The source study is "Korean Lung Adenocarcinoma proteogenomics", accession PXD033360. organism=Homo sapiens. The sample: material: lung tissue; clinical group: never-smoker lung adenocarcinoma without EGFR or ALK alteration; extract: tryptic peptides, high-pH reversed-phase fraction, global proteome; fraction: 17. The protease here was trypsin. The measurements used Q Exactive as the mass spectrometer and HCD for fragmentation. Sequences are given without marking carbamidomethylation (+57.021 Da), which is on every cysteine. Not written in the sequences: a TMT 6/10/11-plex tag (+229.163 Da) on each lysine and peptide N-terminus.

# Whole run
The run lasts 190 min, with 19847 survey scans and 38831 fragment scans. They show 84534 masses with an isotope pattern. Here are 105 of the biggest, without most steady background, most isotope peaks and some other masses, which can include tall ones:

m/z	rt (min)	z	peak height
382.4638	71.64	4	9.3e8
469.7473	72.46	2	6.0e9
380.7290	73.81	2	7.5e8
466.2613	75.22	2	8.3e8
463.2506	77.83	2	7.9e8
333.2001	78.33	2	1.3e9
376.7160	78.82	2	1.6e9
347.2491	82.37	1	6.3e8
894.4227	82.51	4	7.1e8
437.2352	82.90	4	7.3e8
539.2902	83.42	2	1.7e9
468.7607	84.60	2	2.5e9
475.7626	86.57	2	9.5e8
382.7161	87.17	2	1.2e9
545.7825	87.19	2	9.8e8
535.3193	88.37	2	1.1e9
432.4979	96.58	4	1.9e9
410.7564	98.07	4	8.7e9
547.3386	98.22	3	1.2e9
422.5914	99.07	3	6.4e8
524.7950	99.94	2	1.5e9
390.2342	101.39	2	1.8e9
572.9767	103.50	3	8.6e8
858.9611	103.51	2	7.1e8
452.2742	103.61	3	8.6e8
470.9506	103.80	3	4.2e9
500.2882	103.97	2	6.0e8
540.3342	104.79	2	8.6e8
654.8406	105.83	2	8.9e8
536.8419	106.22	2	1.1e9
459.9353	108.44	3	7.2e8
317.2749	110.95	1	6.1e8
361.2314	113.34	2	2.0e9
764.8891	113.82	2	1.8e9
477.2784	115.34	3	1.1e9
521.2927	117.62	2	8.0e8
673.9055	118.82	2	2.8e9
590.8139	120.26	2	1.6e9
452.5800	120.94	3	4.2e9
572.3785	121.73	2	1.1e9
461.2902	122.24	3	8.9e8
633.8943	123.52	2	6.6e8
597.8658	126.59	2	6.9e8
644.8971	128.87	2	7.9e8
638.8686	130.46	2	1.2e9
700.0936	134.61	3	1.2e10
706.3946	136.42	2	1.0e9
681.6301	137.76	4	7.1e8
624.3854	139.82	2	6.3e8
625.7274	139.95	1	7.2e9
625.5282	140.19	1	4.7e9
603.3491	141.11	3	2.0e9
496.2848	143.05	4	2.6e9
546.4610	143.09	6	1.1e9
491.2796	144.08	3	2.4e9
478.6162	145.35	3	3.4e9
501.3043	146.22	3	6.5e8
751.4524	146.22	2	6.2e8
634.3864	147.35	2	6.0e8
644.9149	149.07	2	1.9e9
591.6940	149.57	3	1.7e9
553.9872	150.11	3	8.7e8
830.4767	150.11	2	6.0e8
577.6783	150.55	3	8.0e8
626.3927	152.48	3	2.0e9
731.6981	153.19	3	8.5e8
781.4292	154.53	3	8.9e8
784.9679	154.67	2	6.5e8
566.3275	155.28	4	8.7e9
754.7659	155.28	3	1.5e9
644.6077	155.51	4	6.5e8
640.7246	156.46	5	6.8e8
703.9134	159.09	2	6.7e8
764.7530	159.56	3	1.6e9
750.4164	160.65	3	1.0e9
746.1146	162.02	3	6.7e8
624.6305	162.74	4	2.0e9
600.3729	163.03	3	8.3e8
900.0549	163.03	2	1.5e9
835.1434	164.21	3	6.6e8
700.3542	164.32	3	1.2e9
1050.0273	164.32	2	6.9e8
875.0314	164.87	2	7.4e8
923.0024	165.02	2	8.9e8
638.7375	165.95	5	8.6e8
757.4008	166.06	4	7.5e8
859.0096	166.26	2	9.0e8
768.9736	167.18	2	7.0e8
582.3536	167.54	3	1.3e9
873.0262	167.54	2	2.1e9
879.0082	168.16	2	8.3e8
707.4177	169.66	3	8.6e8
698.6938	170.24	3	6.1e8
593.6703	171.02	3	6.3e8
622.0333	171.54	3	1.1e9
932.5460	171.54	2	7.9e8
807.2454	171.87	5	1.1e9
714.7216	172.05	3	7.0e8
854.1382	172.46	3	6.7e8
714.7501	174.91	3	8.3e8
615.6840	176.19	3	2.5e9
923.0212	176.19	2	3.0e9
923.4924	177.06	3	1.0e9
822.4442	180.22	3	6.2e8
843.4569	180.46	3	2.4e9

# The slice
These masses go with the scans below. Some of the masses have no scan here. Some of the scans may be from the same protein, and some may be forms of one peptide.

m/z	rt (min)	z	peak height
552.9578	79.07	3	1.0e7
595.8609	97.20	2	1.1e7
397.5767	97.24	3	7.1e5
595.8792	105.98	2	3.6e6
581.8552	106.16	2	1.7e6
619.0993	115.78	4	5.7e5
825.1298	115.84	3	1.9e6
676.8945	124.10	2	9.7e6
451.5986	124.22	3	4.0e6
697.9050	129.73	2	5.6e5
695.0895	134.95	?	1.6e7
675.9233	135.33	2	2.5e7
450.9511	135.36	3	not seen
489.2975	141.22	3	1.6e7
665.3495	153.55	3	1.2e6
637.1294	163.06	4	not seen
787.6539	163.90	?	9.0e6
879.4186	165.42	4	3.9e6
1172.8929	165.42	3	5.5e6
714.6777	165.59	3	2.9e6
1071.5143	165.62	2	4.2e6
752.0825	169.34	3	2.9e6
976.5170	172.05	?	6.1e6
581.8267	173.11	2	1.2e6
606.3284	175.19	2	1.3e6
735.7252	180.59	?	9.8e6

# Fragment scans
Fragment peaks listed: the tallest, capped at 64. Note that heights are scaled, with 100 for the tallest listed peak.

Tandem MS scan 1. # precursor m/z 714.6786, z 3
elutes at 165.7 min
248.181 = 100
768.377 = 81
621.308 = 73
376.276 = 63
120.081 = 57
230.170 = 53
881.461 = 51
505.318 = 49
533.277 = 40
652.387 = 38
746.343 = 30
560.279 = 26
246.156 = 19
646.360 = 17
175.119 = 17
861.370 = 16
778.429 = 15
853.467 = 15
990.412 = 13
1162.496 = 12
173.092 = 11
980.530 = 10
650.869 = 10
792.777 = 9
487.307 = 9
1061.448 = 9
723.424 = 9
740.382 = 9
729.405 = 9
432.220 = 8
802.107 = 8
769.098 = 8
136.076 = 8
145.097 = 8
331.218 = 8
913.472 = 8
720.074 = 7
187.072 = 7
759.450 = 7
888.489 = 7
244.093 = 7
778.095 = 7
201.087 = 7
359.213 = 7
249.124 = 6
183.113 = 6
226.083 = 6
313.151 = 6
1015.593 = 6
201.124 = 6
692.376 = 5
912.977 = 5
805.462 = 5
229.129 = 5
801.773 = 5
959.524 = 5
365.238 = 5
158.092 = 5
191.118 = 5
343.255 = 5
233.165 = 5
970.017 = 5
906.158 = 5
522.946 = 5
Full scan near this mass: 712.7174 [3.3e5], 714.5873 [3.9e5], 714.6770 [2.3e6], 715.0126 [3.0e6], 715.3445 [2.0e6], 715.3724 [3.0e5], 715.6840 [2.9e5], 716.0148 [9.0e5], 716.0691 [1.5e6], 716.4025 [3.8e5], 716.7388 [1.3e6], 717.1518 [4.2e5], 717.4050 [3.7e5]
What it could be:
* EFDFLVTAEDGEGAGEAR | 99%
Ion assignments:
768.377: b4
621.308: b3
120.081: F immonium
230.170: intact tag
881.461: b5
746.343: y8
560.279: y6
246.156: y2
175.119: y1
861.370: y9
853.467: a5
990.412: y10
1162.496: y12
173.092: TA internal
980.530: b6
1061.448: y11
740.382: a4
432.220: y4
145.097: TA-CO internal
331.218: a1
187.072: GE internal
244.093: GEG internal
201.087: AE internal
359.213: b1
183.113: VT-H2O internal
226.083: GEG-H2O internal
201.124: VT internal
229.129: y2-NH3
158.092: y1-NH3

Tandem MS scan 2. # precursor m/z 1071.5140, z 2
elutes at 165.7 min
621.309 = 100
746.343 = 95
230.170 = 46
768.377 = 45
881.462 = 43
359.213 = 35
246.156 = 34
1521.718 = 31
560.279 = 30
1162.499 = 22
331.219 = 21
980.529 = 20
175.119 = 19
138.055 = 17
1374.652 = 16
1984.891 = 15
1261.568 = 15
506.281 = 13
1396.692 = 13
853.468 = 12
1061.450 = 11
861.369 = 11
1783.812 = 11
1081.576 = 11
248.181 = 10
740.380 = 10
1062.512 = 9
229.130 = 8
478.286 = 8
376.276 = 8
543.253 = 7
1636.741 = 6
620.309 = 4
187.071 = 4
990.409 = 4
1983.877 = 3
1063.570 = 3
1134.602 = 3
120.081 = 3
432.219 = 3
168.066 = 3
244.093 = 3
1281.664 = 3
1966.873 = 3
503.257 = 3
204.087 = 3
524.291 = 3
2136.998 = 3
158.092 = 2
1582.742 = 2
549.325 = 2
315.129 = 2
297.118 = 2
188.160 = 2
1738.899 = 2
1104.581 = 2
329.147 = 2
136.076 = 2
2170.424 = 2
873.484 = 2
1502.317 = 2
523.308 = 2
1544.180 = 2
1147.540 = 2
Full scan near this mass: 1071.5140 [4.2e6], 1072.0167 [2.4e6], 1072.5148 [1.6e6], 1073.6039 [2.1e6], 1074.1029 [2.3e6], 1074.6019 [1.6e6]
The same neutral mass as scan 1, in a different charge state and at about the same time. Recurring here: that scan's y2, y4, y6, y8, y9, y10, y11 and y12.
What it could be:
* EFDFLVTAEDGEGAGEAR | 99%
Ion assignments:
621.309: b3
746.343: y8
230.170: intact tag
768.377: b4
881.462: b5
359.213: b1
246.156: y2
1521.718: y15
560.279: y6
1162.499: y12
331.219: a1
980.529: b6
175.119: y1
1374.652: y14
1261.568: y13
506.281: b2
1396.692: b10
853.468: a5
1061.450: y11
861.369: y9
1783.812: y17
1081.576: b7
740.380: a4
1062.512: p-H2O(2+)
229.130: y2-NH3
478.286: a2
543.253: y6-NH3
1636.741: y16
187.071: GE internal
990.409: y10
1063.570: b7-H2O
1134.602: b8-H2O
120.081: F immonium
432.219: y4
244.093: GEG internal
1281.664: b9
503.257: y5
158.092: y1-NH3
1582.742: b12
315.129: GEGA internal
329.147: AGEA internal

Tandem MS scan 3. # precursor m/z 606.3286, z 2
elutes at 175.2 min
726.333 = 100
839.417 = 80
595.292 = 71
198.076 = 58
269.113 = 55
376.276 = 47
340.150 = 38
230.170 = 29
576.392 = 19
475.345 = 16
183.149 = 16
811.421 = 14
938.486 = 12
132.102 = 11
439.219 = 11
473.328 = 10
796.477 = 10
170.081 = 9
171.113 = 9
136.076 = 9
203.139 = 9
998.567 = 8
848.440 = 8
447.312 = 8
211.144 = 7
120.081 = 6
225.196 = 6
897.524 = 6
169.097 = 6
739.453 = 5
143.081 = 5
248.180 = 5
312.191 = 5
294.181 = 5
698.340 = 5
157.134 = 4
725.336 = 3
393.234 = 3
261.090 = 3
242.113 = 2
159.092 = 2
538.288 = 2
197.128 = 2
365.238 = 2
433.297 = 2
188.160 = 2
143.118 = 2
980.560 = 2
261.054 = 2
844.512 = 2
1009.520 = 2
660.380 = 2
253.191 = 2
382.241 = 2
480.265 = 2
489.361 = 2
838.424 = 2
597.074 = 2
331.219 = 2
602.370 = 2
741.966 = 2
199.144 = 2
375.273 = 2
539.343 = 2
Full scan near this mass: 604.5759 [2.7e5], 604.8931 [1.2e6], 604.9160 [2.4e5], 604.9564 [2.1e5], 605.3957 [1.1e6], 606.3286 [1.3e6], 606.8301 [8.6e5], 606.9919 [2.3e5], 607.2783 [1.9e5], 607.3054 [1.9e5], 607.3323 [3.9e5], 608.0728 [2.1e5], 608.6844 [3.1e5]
What it could be:
* YSDMIVAAI | 99%
Ion assignments:
726.333: b4
839.417: b5
595.292: b3
230.170: intact tag
811.421: a5
938.486: b6
132.102: y1
136.076: Y immonium
203.139: y2
698.340: a4
393.234: b1
365.238: a1
1009.520: b7
480.265: b2

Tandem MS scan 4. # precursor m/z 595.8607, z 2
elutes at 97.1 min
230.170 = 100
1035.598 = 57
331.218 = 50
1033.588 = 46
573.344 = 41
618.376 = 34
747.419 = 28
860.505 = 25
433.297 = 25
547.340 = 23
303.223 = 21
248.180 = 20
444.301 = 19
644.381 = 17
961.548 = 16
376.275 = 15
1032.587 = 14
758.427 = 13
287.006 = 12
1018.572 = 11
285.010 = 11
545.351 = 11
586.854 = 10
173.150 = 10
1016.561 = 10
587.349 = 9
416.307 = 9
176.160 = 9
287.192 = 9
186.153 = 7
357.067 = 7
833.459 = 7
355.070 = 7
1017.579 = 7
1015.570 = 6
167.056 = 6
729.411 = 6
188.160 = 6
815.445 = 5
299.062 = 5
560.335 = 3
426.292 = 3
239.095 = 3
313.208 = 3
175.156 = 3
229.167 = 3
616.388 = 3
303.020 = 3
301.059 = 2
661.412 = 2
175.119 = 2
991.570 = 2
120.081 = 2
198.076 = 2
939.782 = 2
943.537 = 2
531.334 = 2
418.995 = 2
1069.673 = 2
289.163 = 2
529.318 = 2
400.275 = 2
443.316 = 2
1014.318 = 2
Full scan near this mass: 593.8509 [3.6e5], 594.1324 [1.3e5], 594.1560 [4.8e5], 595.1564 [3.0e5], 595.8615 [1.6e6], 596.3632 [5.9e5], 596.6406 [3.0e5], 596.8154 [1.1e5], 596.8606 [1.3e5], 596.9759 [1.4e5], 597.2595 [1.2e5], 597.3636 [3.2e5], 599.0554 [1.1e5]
What it could be:
* TIEANGK | 99%
Ion assignments:
230.170: intact tag
331.218: b1
573.344: b3
618.376: y4
747.419: y5
860.505: y6
433.297: y2
547.340: y3
303.223: a1
444.301: b2
644.381: b4
376.275: y1
758.427: b5
545.351: a3
586.854: p-H2O(2+)
587.349: p-NH3(2+)
416.307: a2
729.411: y5-H2O
815.445: b6
426.292: b2-H2O
616.388: a4

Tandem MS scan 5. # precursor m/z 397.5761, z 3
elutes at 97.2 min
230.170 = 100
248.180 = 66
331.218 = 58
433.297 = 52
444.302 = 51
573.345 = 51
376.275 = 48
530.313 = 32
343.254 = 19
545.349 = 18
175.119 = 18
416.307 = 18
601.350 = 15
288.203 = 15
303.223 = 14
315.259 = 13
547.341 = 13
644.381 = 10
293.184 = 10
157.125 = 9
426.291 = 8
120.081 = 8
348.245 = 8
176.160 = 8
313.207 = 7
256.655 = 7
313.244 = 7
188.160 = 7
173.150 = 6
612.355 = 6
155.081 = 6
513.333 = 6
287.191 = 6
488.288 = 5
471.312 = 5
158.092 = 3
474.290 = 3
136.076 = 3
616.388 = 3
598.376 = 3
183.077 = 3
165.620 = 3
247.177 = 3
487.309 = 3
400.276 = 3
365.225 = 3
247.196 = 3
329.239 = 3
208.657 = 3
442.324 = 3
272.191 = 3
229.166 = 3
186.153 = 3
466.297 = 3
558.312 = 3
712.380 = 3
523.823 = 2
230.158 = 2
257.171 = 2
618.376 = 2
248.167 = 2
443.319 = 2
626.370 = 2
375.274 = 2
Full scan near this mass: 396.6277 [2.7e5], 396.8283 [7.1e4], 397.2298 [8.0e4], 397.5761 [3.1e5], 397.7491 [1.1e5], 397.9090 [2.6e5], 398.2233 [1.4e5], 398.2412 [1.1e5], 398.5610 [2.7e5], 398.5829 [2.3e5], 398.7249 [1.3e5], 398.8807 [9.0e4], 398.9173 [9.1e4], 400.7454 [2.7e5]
Same neutral mass as scan 4, at another charge and at about the same time. Shared peaks include that scan's b1, b2, b3, b4, y1, y2, y3 and y4.
What it could be:
* TIEANGK | 99%
Ion assignments:
230.170: intact tag
331.218: b1
433.297: y2
444.302: b2
573.345: b3
376.275: y1
530.313: y3-NH3
545.349: a3
416.307: a2
601.350: y4-NH3
303.223: a1
547.341: y3
644.381: b4
426.291: b2-H2O
616.388: a4
618.376: y4
626.370: b4-H2O

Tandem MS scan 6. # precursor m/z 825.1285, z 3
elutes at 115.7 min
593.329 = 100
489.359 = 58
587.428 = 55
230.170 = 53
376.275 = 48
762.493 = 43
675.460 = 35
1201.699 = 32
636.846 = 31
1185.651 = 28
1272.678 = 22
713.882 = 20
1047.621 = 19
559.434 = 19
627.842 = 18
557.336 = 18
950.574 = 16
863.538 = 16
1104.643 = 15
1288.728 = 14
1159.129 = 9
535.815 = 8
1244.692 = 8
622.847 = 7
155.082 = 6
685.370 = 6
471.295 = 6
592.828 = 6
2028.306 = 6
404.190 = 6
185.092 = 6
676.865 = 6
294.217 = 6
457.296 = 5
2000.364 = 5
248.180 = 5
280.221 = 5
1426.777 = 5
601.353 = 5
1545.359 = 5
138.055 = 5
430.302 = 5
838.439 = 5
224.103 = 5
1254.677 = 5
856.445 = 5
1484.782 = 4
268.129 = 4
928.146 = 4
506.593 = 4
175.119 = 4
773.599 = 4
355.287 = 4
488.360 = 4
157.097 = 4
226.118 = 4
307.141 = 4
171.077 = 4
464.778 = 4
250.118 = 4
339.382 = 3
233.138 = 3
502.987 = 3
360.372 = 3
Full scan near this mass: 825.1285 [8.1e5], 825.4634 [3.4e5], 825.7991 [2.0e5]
What it could be:
* KPQEEDSPGPSTSSVLK | 99%
Ion assignments:
593.329: b6(2+)
489.359: y2
587.428: b1
230.170: intact tag
376.275: y1
762.493: y5
675.460: y4
1201.699: y10
636.846: b7(2+)
1185.651: b6
1272.678: b7
713.882: b9(2+)
1047.621: y8
559.434: a1
627.842: b7-H2O(2+)
950.574: y7
863.538: y6
1104.643: y9
1288.728: y11
535.815: b5(2+)
1244.692: a7
155.082: PG internal
685.370: b8(2+)
471.295: b4(2+)
185.092: SP internal
294.217: b1(2+)
601.353: y10(2+)
1254.677: b7-H2O
856.445: b12(2+)
157.097: SP-CO internal
226.118: PQ internal

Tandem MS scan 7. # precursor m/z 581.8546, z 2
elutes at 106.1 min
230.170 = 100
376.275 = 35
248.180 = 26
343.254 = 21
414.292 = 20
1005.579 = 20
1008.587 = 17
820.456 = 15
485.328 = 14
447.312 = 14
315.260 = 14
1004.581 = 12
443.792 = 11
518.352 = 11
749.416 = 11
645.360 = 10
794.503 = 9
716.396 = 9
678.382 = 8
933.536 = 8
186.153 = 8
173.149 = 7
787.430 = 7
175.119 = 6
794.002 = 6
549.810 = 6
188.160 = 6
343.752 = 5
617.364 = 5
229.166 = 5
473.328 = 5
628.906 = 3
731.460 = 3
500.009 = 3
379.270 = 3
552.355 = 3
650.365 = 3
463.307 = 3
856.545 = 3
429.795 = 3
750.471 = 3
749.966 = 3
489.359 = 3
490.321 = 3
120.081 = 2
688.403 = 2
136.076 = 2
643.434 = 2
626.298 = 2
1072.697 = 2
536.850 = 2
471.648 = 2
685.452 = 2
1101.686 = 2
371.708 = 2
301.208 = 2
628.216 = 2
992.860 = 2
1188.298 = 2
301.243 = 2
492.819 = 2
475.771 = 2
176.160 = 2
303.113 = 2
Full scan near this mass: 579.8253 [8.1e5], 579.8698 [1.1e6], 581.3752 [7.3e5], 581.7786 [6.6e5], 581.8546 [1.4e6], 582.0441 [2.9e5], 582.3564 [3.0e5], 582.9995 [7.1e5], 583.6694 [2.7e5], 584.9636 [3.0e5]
What it could be:
* LAACAAK | 99%
Ion assignments:
230.170: intact tag
376.275: y1
343.254: b1
414.292: b2
820.456: y6
485.328: b3
447.312: y2
315.260: a1
518.352: y3
749.416: y5
645.360: b4
716.396: b5
678.382: y4
787.430: b6
617.364: a4
688.403: a5
303.113: AAC internal

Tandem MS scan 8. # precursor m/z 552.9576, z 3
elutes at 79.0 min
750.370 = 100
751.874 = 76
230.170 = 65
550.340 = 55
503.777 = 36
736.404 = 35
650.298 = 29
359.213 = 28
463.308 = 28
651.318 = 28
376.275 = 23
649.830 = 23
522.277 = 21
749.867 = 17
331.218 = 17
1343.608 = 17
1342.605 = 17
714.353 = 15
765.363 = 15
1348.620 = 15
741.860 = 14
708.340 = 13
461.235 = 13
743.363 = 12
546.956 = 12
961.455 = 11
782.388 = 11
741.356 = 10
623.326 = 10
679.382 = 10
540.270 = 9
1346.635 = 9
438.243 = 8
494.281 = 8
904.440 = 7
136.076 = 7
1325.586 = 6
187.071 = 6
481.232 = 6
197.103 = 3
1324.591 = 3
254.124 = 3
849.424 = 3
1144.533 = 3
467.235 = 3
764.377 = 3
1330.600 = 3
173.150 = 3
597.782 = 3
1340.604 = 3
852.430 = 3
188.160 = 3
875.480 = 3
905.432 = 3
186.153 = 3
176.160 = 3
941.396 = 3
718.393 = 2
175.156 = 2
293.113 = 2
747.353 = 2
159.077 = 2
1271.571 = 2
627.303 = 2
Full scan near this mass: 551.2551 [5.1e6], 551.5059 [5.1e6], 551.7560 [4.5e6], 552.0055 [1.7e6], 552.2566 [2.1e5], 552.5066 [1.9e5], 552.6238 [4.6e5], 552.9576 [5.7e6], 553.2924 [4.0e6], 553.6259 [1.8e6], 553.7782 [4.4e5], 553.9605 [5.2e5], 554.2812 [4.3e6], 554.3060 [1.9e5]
What it could be:
* EYEGGRGESSK | 99%
Ion assignments:
230.170: intact tag
550.340: y3
503.777: y8(2+)
736.404: y5
359.213: b1
463.308: y2
651.318: b3
376.275: y1
649.830: y10(2+)
522.277: b2
331.218: a1
765.363: b5
708.340: b4
461.235: b6(2+)
546.956: p-H2O(3+)
961.455: b7-NH3
623.326: a3
679.382: y4
438.243: y6-NH3(2+)
494.281: a2
904.440: b6-NH3
136.076: Y immonium
187.071: EG internal
481.232: b7-NH3(2+)
597.782: b9(2+)
875.480: y6-NH3
718.393: y5-H2O
293.113: YE internal
747.353: b5-H2O
159.077: EG-CO internal

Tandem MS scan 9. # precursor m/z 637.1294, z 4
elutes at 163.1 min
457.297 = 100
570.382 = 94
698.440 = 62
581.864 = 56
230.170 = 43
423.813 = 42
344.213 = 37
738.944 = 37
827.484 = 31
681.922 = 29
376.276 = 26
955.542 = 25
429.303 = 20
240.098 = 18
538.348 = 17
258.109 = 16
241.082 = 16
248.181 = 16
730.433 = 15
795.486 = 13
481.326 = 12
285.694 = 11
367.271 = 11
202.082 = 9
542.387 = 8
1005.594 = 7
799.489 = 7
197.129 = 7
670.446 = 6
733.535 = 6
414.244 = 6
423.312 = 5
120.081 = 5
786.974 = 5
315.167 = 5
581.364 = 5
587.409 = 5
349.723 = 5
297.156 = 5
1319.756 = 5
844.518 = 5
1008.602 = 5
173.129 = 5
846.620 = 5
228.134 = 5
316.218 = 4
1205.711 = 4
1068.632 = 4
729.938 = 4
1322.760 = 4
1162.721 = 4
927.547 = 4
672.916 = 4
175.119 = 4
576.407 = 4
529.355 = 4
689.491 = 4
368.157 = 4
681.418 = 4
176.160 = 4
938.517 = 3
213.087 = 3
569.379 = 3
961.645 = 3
What it could be:
* NLLQEQLNSLSNDIKK isolated at M+1 | 99%
Ion assignments:
457.297: b2
570.382: b3
698.440: b4
581.864: y6(2+)
230.170: intact tag
423.813: y3(2+)
344.213: b1
738.944: y9(2+)
827.484: b5
681.922: y8(2+)
376.276: y1
955.542: b6
429.303: a2
240.098: QE-H2O internal
538.348: y5(2+)
258.109: QE internal
730.433: y9-NH3(2+)
795.486: y10(2+)
481.326: y4(2+)
367.271: y2(2+)
202.082: NS internal
542.387: a3
799.489: a5
670.446: a4
733.535: y2
786.974: y10-NH3(2+)
315.167: LNS internal
297.156: LNS-H2O internal
846.620: y3
228.134: LN internal
316.218: a1
1068.632: b7
729.938: y9-H2O(2+)
1162.721: y6
927.547: a6
672.916: y8-H2O(2+)
681.418: b4-NH3
938.517: b6-NH3
961.645: y4

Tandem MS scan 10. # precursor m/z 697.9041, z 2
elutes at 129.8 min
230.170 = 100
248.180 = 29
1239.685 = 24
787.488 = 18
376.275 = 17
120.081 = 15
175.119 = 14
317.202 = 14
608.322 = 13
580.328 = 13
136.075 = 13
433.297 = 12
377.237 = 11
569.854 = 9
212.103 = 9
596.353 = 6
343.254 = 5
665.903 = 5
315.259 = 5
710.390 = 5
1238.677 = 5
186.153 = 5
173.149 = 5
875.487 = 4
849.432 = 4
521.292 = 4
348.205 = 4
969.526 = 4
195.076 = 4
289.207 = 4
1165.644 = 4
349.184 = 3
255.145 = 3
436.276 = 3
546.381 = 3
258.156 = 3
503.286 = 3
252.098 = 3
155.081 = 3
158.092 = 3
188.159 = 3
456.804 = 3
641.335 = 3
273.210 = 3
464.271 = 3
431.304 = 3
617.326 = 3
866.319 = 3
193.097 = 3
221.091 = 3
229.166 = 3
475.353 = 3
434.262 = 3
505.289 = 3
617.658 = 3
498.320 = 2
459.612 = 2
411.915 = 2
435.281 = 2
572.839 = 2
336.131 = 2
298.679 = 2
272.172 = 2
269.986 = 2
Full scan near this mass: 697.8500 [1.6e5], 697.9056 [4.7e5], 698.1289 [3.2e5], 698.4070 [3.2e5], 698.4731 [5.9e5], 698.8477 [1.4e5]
What it could be:
* SFGSPGSLGK | 90%
Ion assignments:
230.170: intact tag
787.488: y6
376.275: y1
120.081: F immonium
317.202: b1
608.322: b4
580.328: a4
433.297: y2
849.432: b7
521.292: b3
289.207: a1
436.276: a2
546.381: y3
503.286: b3-H2O
464.271: b2

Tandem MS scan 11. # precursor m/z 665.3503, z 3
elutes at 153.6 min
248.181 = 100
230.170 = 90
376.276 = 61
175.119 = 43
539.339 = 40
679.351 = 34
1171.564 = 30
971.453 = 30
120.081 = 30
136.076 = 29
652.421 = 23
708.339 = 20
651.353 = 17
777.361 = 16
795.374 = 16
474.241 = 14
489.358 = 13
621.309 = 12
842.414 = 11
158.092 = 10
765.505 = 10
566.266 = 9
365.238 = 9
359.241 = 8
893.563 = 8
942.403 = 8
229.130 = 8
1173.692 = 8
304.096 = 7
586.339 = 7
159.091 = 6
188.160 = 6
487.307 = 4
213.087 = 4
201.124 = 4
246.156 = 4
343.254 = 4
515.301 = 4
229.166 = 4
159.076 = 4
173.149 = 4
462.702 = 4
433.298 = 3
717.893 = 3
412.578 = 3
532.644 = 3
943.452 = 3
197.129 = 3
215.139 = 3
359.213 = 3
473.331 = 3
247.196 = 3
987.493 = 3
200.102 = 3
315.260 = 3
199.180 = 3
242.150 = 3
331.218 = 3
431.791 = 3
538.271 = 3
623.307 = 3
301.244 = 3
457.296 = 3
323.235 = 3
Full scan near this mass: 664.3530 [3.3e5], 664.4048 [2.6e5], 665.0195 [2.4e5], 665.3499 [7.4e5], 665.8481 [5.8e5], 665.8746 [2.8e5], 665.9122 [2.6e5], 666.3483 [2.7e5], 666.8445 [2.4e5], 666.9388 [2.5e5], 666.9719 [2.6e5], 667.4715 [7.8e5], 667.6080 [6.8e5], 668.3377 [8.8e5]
What it could be:
* EDFSSM[Oxidation]SAQLLYK isolated at M+1 | 99%
Ion assignments:
230.170: intact tag
376.276: y1
539.339: y2
120.081: F immonium
136.076: Y immonium
652.421: y3
708.339: b4
777.361: b5-H2O
795.374: b5
474.241: b2
621.309: b3
765.505: y4
893.563: y5
942.403: b6
359.213: b1
331.218: a1

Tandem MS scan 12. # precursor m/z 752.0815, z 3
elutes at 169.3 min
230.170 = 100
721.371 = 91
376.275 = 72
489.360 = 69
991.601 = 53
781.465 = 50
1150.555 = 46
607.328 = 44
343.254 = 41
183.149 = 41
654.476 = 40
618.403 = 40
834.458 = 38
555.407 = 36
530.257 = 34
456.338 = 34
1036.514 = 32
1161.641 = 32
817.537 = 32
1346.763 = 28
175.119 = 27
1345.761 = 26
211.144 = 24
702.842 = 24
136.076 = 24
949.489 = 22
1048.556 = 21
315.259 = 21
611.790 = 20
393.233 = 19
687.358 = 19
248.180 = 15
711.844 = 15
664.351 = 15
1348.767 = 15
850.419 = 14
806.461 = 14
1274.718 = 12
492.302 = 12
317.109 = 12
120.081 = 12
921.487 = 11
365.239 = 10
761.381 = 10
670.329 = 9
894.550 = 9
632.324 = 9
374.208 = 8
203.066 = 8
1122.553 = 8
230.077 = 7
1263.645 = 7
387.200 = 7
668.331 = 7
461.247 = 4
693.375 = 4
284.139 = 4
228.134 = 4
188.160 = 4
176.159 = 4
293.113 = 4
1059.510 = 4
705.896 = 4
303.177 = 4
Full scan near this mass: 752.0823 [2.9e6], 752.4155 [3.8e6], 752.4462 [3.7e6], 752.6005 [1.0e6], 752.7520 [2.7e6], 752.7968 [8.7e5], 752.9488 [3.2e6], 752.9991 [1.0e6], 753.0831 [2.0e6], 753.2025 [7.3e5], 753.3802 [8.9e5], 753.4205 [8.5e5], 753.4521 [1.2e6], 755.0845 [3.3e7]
What it could be:
* YVDGGISDNLPLYELK | 99%
Ion assignments:
230.170: intact tag
721.371: b5
376.275: y1
489.360: y2
991.601: y6
781.465: y4
1150.555: b9
607.328: b3
183.149: LP-CO internal
618.403: y3
834.458: b6
1036.514: b8
211.144: LP internal
136.076: Y immonium
393.233: b1
664.351: b4
806.461: a6
492.302: b2
317.109: SDN internal
921.487: b7
365.239: a1
894.550: y5
374.208: PLY internal
203.066: SD internal
230.077: DN internal
1263.645: b10
693.375: a5
228.134: NL internal
293.113: YE internal

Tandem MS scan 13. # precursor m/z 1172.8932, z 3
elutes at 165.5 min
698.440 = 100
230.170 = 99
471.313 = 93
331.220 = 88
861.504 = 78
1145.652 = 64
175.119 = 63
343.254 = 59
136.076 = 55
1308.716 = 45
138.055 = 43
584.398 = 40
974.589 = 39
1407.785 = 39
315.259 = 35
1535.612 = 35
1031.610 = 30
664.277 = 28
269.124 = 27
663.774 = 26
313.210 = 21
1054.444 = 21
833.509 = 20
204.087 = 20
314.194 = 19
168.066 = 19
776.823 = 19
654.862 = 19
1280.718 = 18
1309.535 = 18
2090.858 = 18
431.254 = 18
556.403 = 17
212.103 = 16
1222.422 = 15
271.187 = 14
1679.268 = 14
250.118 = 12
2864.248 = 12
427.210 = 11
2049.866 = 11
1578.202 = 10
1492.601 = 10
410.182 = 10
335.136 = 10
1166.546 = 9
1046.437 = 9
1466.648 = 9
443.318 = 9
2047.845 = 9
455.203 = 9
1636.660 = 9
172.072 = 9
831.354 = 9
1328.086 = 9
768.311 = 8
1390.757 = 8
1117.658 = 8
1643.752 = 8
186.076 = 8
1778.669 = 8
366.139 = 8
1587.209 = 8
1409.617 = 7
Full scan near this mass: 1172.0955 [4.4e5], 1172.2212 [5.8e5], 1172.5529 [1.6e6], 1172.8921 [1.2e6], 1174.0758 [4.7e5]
What it could be:
* LQLNYLGNYVPNGWTPEGGCGFCNQDRR isolated at M+2 | 99%
Ion assignments:
698.440: b4
230.170: intact tag
471.313: b2
331.220: y2
861.504: b5
1145.652: b8
175.119: y1
343.254: b1
136.076: Y immonium
1308.716: b9
584.398: b3
974.589: b6
1407.785: b10
315.259: a1
1535.612: y13-NH3
1031.610: b7
664.277: y11(2+) iso1
269.124: PNG internal
663.774: y11(2+)
313.210: y2-H2O
1054.444: y18(2+)
833.509: a5
314.194: y2-NH3
776.823: y13(2+)
1280.718: a9
2090.858: y18-NH3
556.403: a3
212.103: PN internal
1578.202: y27-NH3(2+)
335.136: GNY internal
1166.546: p-NH3(3+)
443.318: a2
455.203: PNGW internal
1636.660: y14-NH3
172.072: GN internal
831.354: y6-NH3
768.311: y13-NH3(2+)
1390.757: b10-NH3
1117.658: a8

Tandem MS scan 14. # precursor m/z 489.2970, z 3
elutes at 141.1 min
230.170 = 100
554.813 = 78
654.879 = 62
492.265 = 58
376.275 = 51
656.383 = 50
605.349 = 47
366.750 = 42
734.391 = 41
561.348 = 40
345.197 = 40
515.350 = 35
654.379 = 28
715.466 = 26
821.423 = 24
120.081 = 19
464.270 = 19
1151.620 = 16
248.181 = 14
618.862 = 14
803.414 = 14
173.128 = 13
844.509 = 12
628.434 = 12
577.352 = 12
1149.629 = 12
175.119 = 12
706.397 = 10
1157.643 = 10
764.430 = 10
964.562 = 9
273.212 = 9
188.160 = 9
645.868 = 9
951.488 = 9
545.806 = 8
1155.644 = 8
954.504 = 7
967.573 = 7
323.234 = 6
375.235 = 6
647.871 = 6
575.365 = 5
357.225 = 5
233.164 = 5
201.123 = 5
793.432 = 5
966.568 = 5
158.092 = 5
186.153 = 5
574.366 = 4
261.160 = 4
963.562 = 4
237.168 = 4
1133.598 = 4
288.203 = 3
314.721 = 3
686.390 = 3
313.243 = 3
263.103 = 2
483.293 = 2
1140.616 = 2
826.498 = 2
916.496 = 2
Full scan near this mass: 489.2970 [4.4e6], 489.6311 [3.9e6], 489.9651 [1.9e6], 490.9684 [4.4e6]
What it could be:
* DFLESIRK | 99%
Ion assignments:
230.170: intact tag
492.265: b2
376.275: y1
605.349: b3
366.750: y4(2+)
734.391: b4
561.348: y7(2+)
345.197: b1
515.350: y2-NH3
715.466: y4-NH3
821.423: b5
120.081: F immonium
464.270: a2
803.414: b5-H2O
173.128: SI-CO internal
844.509: y5-NH3
628.434: y3-NH3
577.352: a3
706.397: a4
545.806: b7(2+)
323.234: y3(2+)
357.225: SIR internal
233.164: FL-CO internal
201.123: SI internal
793.432: a5
261.160: FL internal
314.721: y3-NH3(2+)
483.293: p-H2O(3+)
916.496: b6-H2O

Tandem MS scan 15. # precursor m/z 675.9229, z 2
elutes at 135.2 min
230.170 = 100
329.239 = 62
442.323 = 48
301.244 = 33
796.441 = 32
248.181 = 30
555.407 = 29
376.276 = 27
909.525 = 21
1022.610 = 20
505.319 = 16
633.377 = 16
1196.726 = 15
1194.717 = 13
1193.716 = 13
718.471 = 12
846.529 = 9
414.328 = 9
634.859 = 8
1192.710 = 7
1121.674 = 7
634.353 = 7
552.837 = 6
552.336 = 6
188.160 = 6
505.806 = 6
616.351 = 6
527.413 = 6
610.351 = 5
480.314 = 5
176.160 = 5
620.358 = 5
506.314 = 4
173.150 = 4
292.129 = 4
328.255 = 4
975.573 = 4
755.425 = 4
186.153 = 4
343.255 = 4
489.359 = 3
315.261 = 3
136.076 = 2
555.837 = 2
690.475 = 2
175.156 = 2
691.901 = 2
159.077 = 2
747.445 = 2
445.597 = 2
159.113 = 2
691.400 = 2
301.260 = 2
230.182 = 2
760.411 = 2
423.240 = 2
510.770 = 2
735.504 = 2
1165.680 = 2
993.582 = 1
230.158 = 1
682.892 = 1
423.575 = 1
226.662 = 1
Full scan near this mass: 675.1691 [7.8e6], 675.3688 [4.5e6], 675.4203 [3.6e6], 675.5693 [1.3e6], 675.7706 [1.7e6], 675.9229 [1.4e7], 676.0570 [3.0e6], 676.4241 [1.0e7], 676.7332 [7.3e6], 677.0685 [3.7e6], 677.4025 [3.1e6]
What it could be:
* VIIYQEK | 99%
Ion assignments:
230.170: intact tag
329.239: b1
442.323: b2
301.244: a1
796.441: y4
555.407: b3
376.276: y1
909.525: y5
1022.610: y6
505.319: y2
633.377: y3
718.471: b4
846.529: b5
414.328: a2
616.351: y3-NH3
527.413: a3
292.129: YQ internal
975.573: b6
136.076: Y immonium
690.475: a4

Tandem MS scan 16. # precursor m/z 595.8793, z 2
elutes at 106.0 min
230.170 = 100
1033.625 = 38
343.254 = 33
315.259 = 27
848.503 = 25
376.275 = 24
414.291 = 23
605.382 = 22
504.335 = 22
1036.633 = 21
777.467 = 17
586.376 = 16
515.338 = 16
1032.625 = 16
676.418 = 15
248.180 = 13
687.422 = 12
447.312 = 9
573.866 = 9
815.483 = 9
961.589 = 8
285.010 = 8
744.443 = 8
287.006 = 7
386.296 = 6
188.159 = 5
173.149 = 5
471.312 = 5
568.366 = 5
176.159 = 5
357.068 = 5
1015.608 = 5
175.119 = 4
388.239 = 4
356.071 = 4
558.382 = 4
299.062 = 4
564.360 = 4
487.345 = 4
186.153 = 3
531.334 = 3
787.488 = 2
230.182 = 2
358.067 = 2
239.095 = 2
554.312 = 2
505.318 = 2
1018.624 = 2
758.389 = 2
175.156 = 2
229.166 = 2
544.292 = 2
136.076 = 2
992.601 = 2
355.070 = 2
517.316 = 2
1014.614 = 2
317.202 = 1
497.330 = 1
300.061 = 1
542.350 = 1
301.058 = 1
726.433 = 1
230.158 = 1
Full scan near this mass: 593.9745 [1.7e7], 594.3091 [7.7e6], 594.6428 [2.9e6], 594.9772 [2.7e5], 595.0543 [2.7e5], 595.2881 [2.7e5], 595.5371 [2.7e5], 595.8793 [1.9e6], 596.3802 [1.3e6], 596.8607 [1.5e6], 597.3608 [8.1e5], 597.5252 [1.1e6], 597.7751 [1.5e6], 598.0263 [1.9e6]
What it could be:
* LATATGAK | 99%
Ion assignments:
230.170: intact tag
343.254: b1
315.259: a1
848.503: y7
376.275: y1
414.291: b2
605.382: y4
504.335: y3
777.467: y6
586.376: b4
515.338: b3
676.418: y5
687.422: b5
447.312: y2
815.483: b7
744.443: b6
386.296: a2
568.366: b4-H2O
558.382: a4
487.345: a3
787.488: a7
497.330: b3-H2O
726.433: b6-H2O

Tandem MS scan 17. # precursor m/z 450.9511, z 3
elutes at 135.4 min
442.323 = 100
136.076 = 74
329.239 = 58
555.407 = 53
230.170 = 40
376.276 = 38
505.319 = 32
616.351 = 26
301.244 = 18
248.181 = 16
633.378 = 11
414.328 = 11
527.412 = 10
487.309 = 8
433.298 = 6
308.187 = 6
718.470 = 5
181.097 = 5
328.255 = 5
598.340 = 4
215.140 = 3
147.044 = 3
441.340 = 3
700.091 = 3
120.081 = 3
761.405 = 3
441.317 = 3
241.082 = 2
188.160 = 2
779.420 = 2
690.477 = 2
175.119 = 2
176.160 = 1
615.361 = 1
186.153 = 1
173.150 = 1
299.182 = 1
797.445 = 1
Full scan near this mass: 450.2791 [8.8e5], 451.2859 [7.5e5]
The same neutral mass as scan 15, in a different charge state and at about the same time. Shared peaks include scan 15's b1, b2, b3, b4, y1, y2 and y3.
What it could be:
* VIIYQEK | 99%
Ion assignments:
442.323: b2
136.076: Y immonium
329.239: b1
555.407: b3
230.170: intact tag
376.276: y1
505.319: y2
616.351: y3-NH3
301.244: a1
633.378: y3
414.328: a2
527.412: a3
487.309: y2-H2O
308.187: y3-H2O(2+)
718.470: b4
779.420: y4-NH3
690.477: a4
615.361: y3-H2O

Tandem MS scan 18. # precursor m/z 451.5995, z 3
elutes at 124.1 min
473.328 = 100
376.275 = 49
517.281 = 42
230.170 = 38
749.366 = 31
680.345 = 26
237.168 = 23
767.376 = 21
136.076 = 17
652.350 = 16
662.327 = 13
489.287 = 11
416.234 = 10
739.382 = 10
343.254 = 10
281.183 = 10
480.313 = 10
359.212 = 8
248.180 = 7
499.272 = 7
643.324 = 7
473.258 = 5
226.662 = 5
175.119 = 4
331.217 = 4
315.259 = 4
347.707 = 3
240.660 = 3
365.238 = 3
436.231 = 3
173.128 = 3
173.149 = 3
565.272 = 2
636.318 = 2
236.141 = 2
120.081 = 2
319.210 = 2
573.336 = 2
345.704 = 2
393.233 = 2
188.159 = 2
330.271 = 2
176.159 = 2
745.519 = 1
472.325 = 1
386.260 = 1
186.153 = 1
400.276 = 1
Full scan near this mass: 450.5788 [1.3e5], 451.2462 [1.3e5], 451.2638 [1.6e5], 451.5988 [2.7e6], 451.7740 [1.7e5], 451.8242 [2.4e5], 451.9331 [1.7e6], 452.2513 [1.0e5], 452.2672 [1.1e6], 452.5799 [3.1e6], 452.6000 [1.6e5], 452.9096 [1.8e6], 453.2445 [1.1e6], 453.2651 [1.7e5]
What it could be:
* EGTYSLPK | 99%
Ion assignments:
473.328: y2
376.275: y1
517.281: b3
230.170: intact tag
749.366: b5-H2O
680.345: b4
237.168: y2(2+)
767.376: b5
136.076: Y immonium
652.350: a4
489.287: a3
416.234: b2
739.382: a5
359.212: b1
499.272: b3-H2O
331.217: a1

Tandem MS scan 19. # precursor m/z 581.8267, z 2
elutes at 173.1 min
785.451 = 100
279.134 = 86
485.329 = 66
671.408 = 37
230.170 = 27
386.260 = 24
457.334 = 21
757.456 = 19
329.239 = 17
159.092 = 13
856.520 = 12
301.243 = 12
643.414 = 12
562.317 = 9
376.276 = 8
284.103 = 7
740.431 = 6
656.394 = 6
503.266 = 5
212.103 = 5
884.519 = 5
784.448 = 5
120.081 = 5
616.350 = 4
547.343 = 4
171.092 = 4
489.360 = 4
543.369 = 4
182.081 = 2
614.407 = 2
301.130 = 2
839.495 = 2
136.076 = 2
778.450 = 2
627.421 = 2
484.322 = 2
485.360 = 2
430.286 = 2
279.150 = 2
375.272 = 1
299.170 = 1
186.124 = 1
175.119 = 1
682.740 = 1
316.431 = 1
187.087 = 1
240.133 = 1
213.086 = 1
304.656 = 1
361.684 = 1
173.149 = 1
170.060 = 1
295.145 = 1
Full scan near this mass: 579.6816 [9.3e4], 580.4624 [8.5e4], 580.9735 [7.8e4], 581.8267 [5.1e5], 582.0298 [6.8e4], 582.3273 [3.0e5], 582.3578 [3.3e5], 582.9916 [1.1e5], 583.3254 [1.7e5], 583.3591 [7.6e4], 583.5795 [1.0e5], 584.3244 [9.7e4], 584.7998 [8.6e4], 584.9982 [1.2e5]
What it could be:
* VGVWNVPY | 99%
Ion assignments:
785.451: b5
279.134: y2
485.329: b3
671.408: b4
230.170: intact tag
386.260: b2
457.334: a3
757.456: a5
329.239: b1
159.092: W immonium
856.520: a6
301.243: a1
643.414: a4
884.519: b6
182.081: y1
301.130: WN internal
136.076: Y immonium

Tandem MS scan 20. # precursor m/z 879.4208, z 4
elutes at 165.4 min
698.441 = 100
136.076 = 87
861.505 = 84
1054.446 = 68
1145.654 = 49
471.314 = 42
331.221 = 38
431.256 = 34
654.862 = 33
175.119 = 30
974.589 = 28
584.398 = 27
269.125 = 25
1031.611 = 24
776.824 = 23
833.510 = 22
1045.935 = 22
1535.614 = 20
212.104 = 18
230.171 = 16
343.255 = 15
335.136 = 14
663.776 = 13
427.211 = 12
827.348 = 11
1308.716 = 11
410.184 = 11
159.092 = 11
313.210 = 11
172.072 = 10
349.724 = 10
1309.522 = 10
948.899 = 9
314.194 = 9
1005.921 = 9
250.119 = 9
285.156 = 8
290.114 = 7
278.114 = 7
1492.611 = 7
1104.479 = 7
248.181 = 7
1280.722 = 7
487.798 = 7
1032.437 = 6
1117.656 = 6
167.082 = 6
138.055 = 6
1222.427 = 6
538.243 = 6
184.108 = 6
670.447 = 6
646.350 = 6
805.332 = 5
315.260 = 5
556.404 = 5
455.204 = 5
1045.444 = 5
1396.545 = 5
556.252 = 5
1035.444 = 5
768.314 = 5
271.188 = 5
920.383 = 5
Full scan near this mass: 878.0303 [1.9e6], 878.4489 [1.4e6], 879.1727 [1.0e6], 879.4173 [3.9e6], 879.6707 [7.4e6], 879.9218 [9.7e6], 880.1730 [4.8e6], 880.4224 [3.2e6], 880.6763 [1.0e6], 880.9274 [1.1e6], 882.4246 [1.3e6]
What it could be:
* LQLNYLGNYVPNGWTPEGGCGFCNQDRR | 99%
Ion assignments:
698.441: b4
136.076: Y immonium
861.505: b5
1054.446: y18(2+)
1145.654: b8
471.314: b2
331.221: y2
175.119: y1
974.589: b6
584.398: b3
269.125: PNG internal
1031.611: b7
776.824: y13(2+)
833.510: a5
1045.935: y18-NH3(2+)
1535.614: y13-NH3
212.104: PN internal
230.171: intact tag
343.255: b1
335.136: GNY internal
663.776: y11(2+)
827.348: y14(2+)
1308.716: b9
159.092: W immonium
313.210: y2-H2O
172.072: GN internal
1309.522: y11-NH3
948.899: y16(2+)
314.194: y2-NH3
1005.921: y17(2+)
250.119: NY-CO internal
285.156: LGN internal
278.114: NY internal
1280.722: a9
1117.656: a8
184.108: PN-CO internal
670.447: a4
315.260: a1
556.404: a3
455.204: PNGW internal
1045.444: y18-H2O(2+)
556.252: PNGWT internal
1035.444: y8-NH3
768.314: y13-NH3(2+)
920.383: y15(2+)

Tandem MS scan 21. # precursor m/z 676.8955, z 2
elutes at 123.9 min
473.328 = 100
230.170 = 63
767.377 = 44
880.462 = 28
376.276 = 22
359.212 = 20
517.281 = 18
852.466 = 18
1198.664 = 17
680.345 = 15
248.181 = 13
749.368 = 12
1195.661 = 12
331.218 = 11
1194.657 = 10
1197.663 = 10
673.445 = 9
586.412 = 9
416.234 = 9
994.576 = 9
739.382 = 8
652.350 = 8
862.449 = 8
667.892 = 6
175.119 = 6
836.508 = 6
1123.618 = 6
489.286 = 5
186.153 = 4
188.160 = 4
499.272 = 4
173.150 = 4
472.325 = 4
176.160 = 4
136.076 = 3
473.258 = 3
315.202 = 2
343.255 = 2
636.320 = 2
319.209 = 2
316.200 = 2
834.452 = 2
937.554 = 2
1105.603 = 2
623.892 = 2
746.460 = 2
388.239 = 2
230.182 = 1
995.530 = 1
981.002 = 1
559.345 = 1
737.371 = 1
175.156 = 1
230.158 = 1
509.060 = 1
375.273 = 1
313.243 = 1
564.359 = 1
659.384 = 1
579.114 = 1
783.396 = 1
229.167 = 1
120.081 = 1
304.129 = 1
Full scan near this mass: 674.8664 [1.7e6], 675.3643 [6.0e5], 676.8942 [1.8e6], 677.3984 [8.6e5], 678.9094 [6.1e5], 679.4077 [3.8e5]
Same neutral mass as scan 18, at another charge and at about the same time. The peaks in common include that scan's b1, b2, b3, b4, b5, y1 and y2.
What it could be:
* EGTYSLPK | 99%
Ion assignments:
473.328: y2
230.170: intact tag
767.377: b5
880.462: b6
376.276: y1
359.212: b1
517.281: b3
852.466: a6
680.345: b4
749.368: b5-H2O
331.218: a1
673.445: y4
586.412: y3
416.234: b2
994.576: y7
739.382: a5
652.350: a4
862.449: b6-H2O
667.892: p-H2O(2+)
836.508: y5
489.286: a3
499.272: b3-H2O
136.076: Y immonium
937.554: y6
388.239: a2

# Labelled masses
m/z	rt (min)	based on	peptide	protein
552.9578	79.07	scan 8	EYEGGRGESSK	SSRP1
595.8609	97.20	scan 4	TIEANGK	DPYSL3
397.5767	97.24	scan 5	TIEANGK	DPYSL3
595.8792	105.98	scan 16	LATATGAK	WDR11
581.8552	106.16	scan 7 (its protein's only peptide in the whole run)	LAACAAK	PRRC2B (rests on one peptide)
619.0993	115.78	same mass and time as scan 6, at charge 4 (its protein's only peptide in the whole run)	KPQEEDSPGPSTSSVLK	SELENOS (rests on one peptide)
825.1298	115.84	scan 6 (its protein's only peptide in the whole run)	KPQEEDSPGPSTSSVLK	SELENOS (rests on one peptide)
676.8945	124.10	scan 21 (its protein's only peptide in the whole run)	EGTYSLPK	GM2A (rests on one peptide)
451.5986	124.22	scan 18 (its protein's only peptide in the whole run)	EGTYSLPK	GM2A (rests on one peptide)
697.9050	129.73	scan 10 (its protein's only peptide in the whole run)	SFGSPGSLGK	LAG3 (rests on one peptide)
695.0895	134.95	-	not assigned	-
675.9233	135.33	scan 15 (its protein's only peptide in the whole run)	VIIYQEK	PUF60 (rests on one peptide)
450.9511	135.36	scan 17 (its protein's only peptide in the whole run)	VIIYQEK	PUF60 (rests on one peptide)
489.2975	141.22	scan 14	DFLESIRK	EXOC6B (or a close relative)
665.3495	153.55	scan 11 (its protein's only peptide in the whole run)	EDFSSM[Oxidation]SAQLLYK isolated at M+1	ANKFY1 (rests on one peptide)
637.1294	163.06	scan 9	NLLQEQLNSLSNDIKK isolated at M+1	WDR11
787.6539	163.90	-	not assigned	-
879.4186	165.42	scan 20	LQLNYLGNYVPNGWTPEGGCGFCNQDRR	PLOD3
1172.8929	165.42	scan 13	LQLNYLGNYVPNGWTPEGGCGFCNQDRR isolated at M+2	PLOD3
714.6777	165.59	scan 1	EFDFLVTAEDGEGAGEAR	STRN3
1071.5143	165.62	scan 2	EFDFLVTAEDGEGAGEAR	STRN3
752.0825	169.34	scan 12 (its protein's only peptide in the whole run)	YVDGGISDNLPLYELK	PNPLA2 (rests on one peptide)
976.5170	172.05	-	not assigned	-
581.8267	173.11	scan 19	VGVWNVPY	PLOD3 (or a close relative)
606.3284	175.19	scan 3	YSDMIVAAI	H1-0
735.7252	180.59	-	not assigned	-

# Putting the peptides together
- Scans 9 and 16: 2 peptides of WD repeat-containing protein 11 (WDR11, Q9BZH6). These scans cover residues 215-222 and 885-900 of its 1224 residues.
- Scans 13, 19 and 20: 2 peptides of Multifunctional procollagen lysine hydroxylase and glycosyltransferase LH3 (PLOD3, O60568). These scans cover residues 260-287 and 453-460 of its 738 residues. 1 of the peptides could also come from a close relative.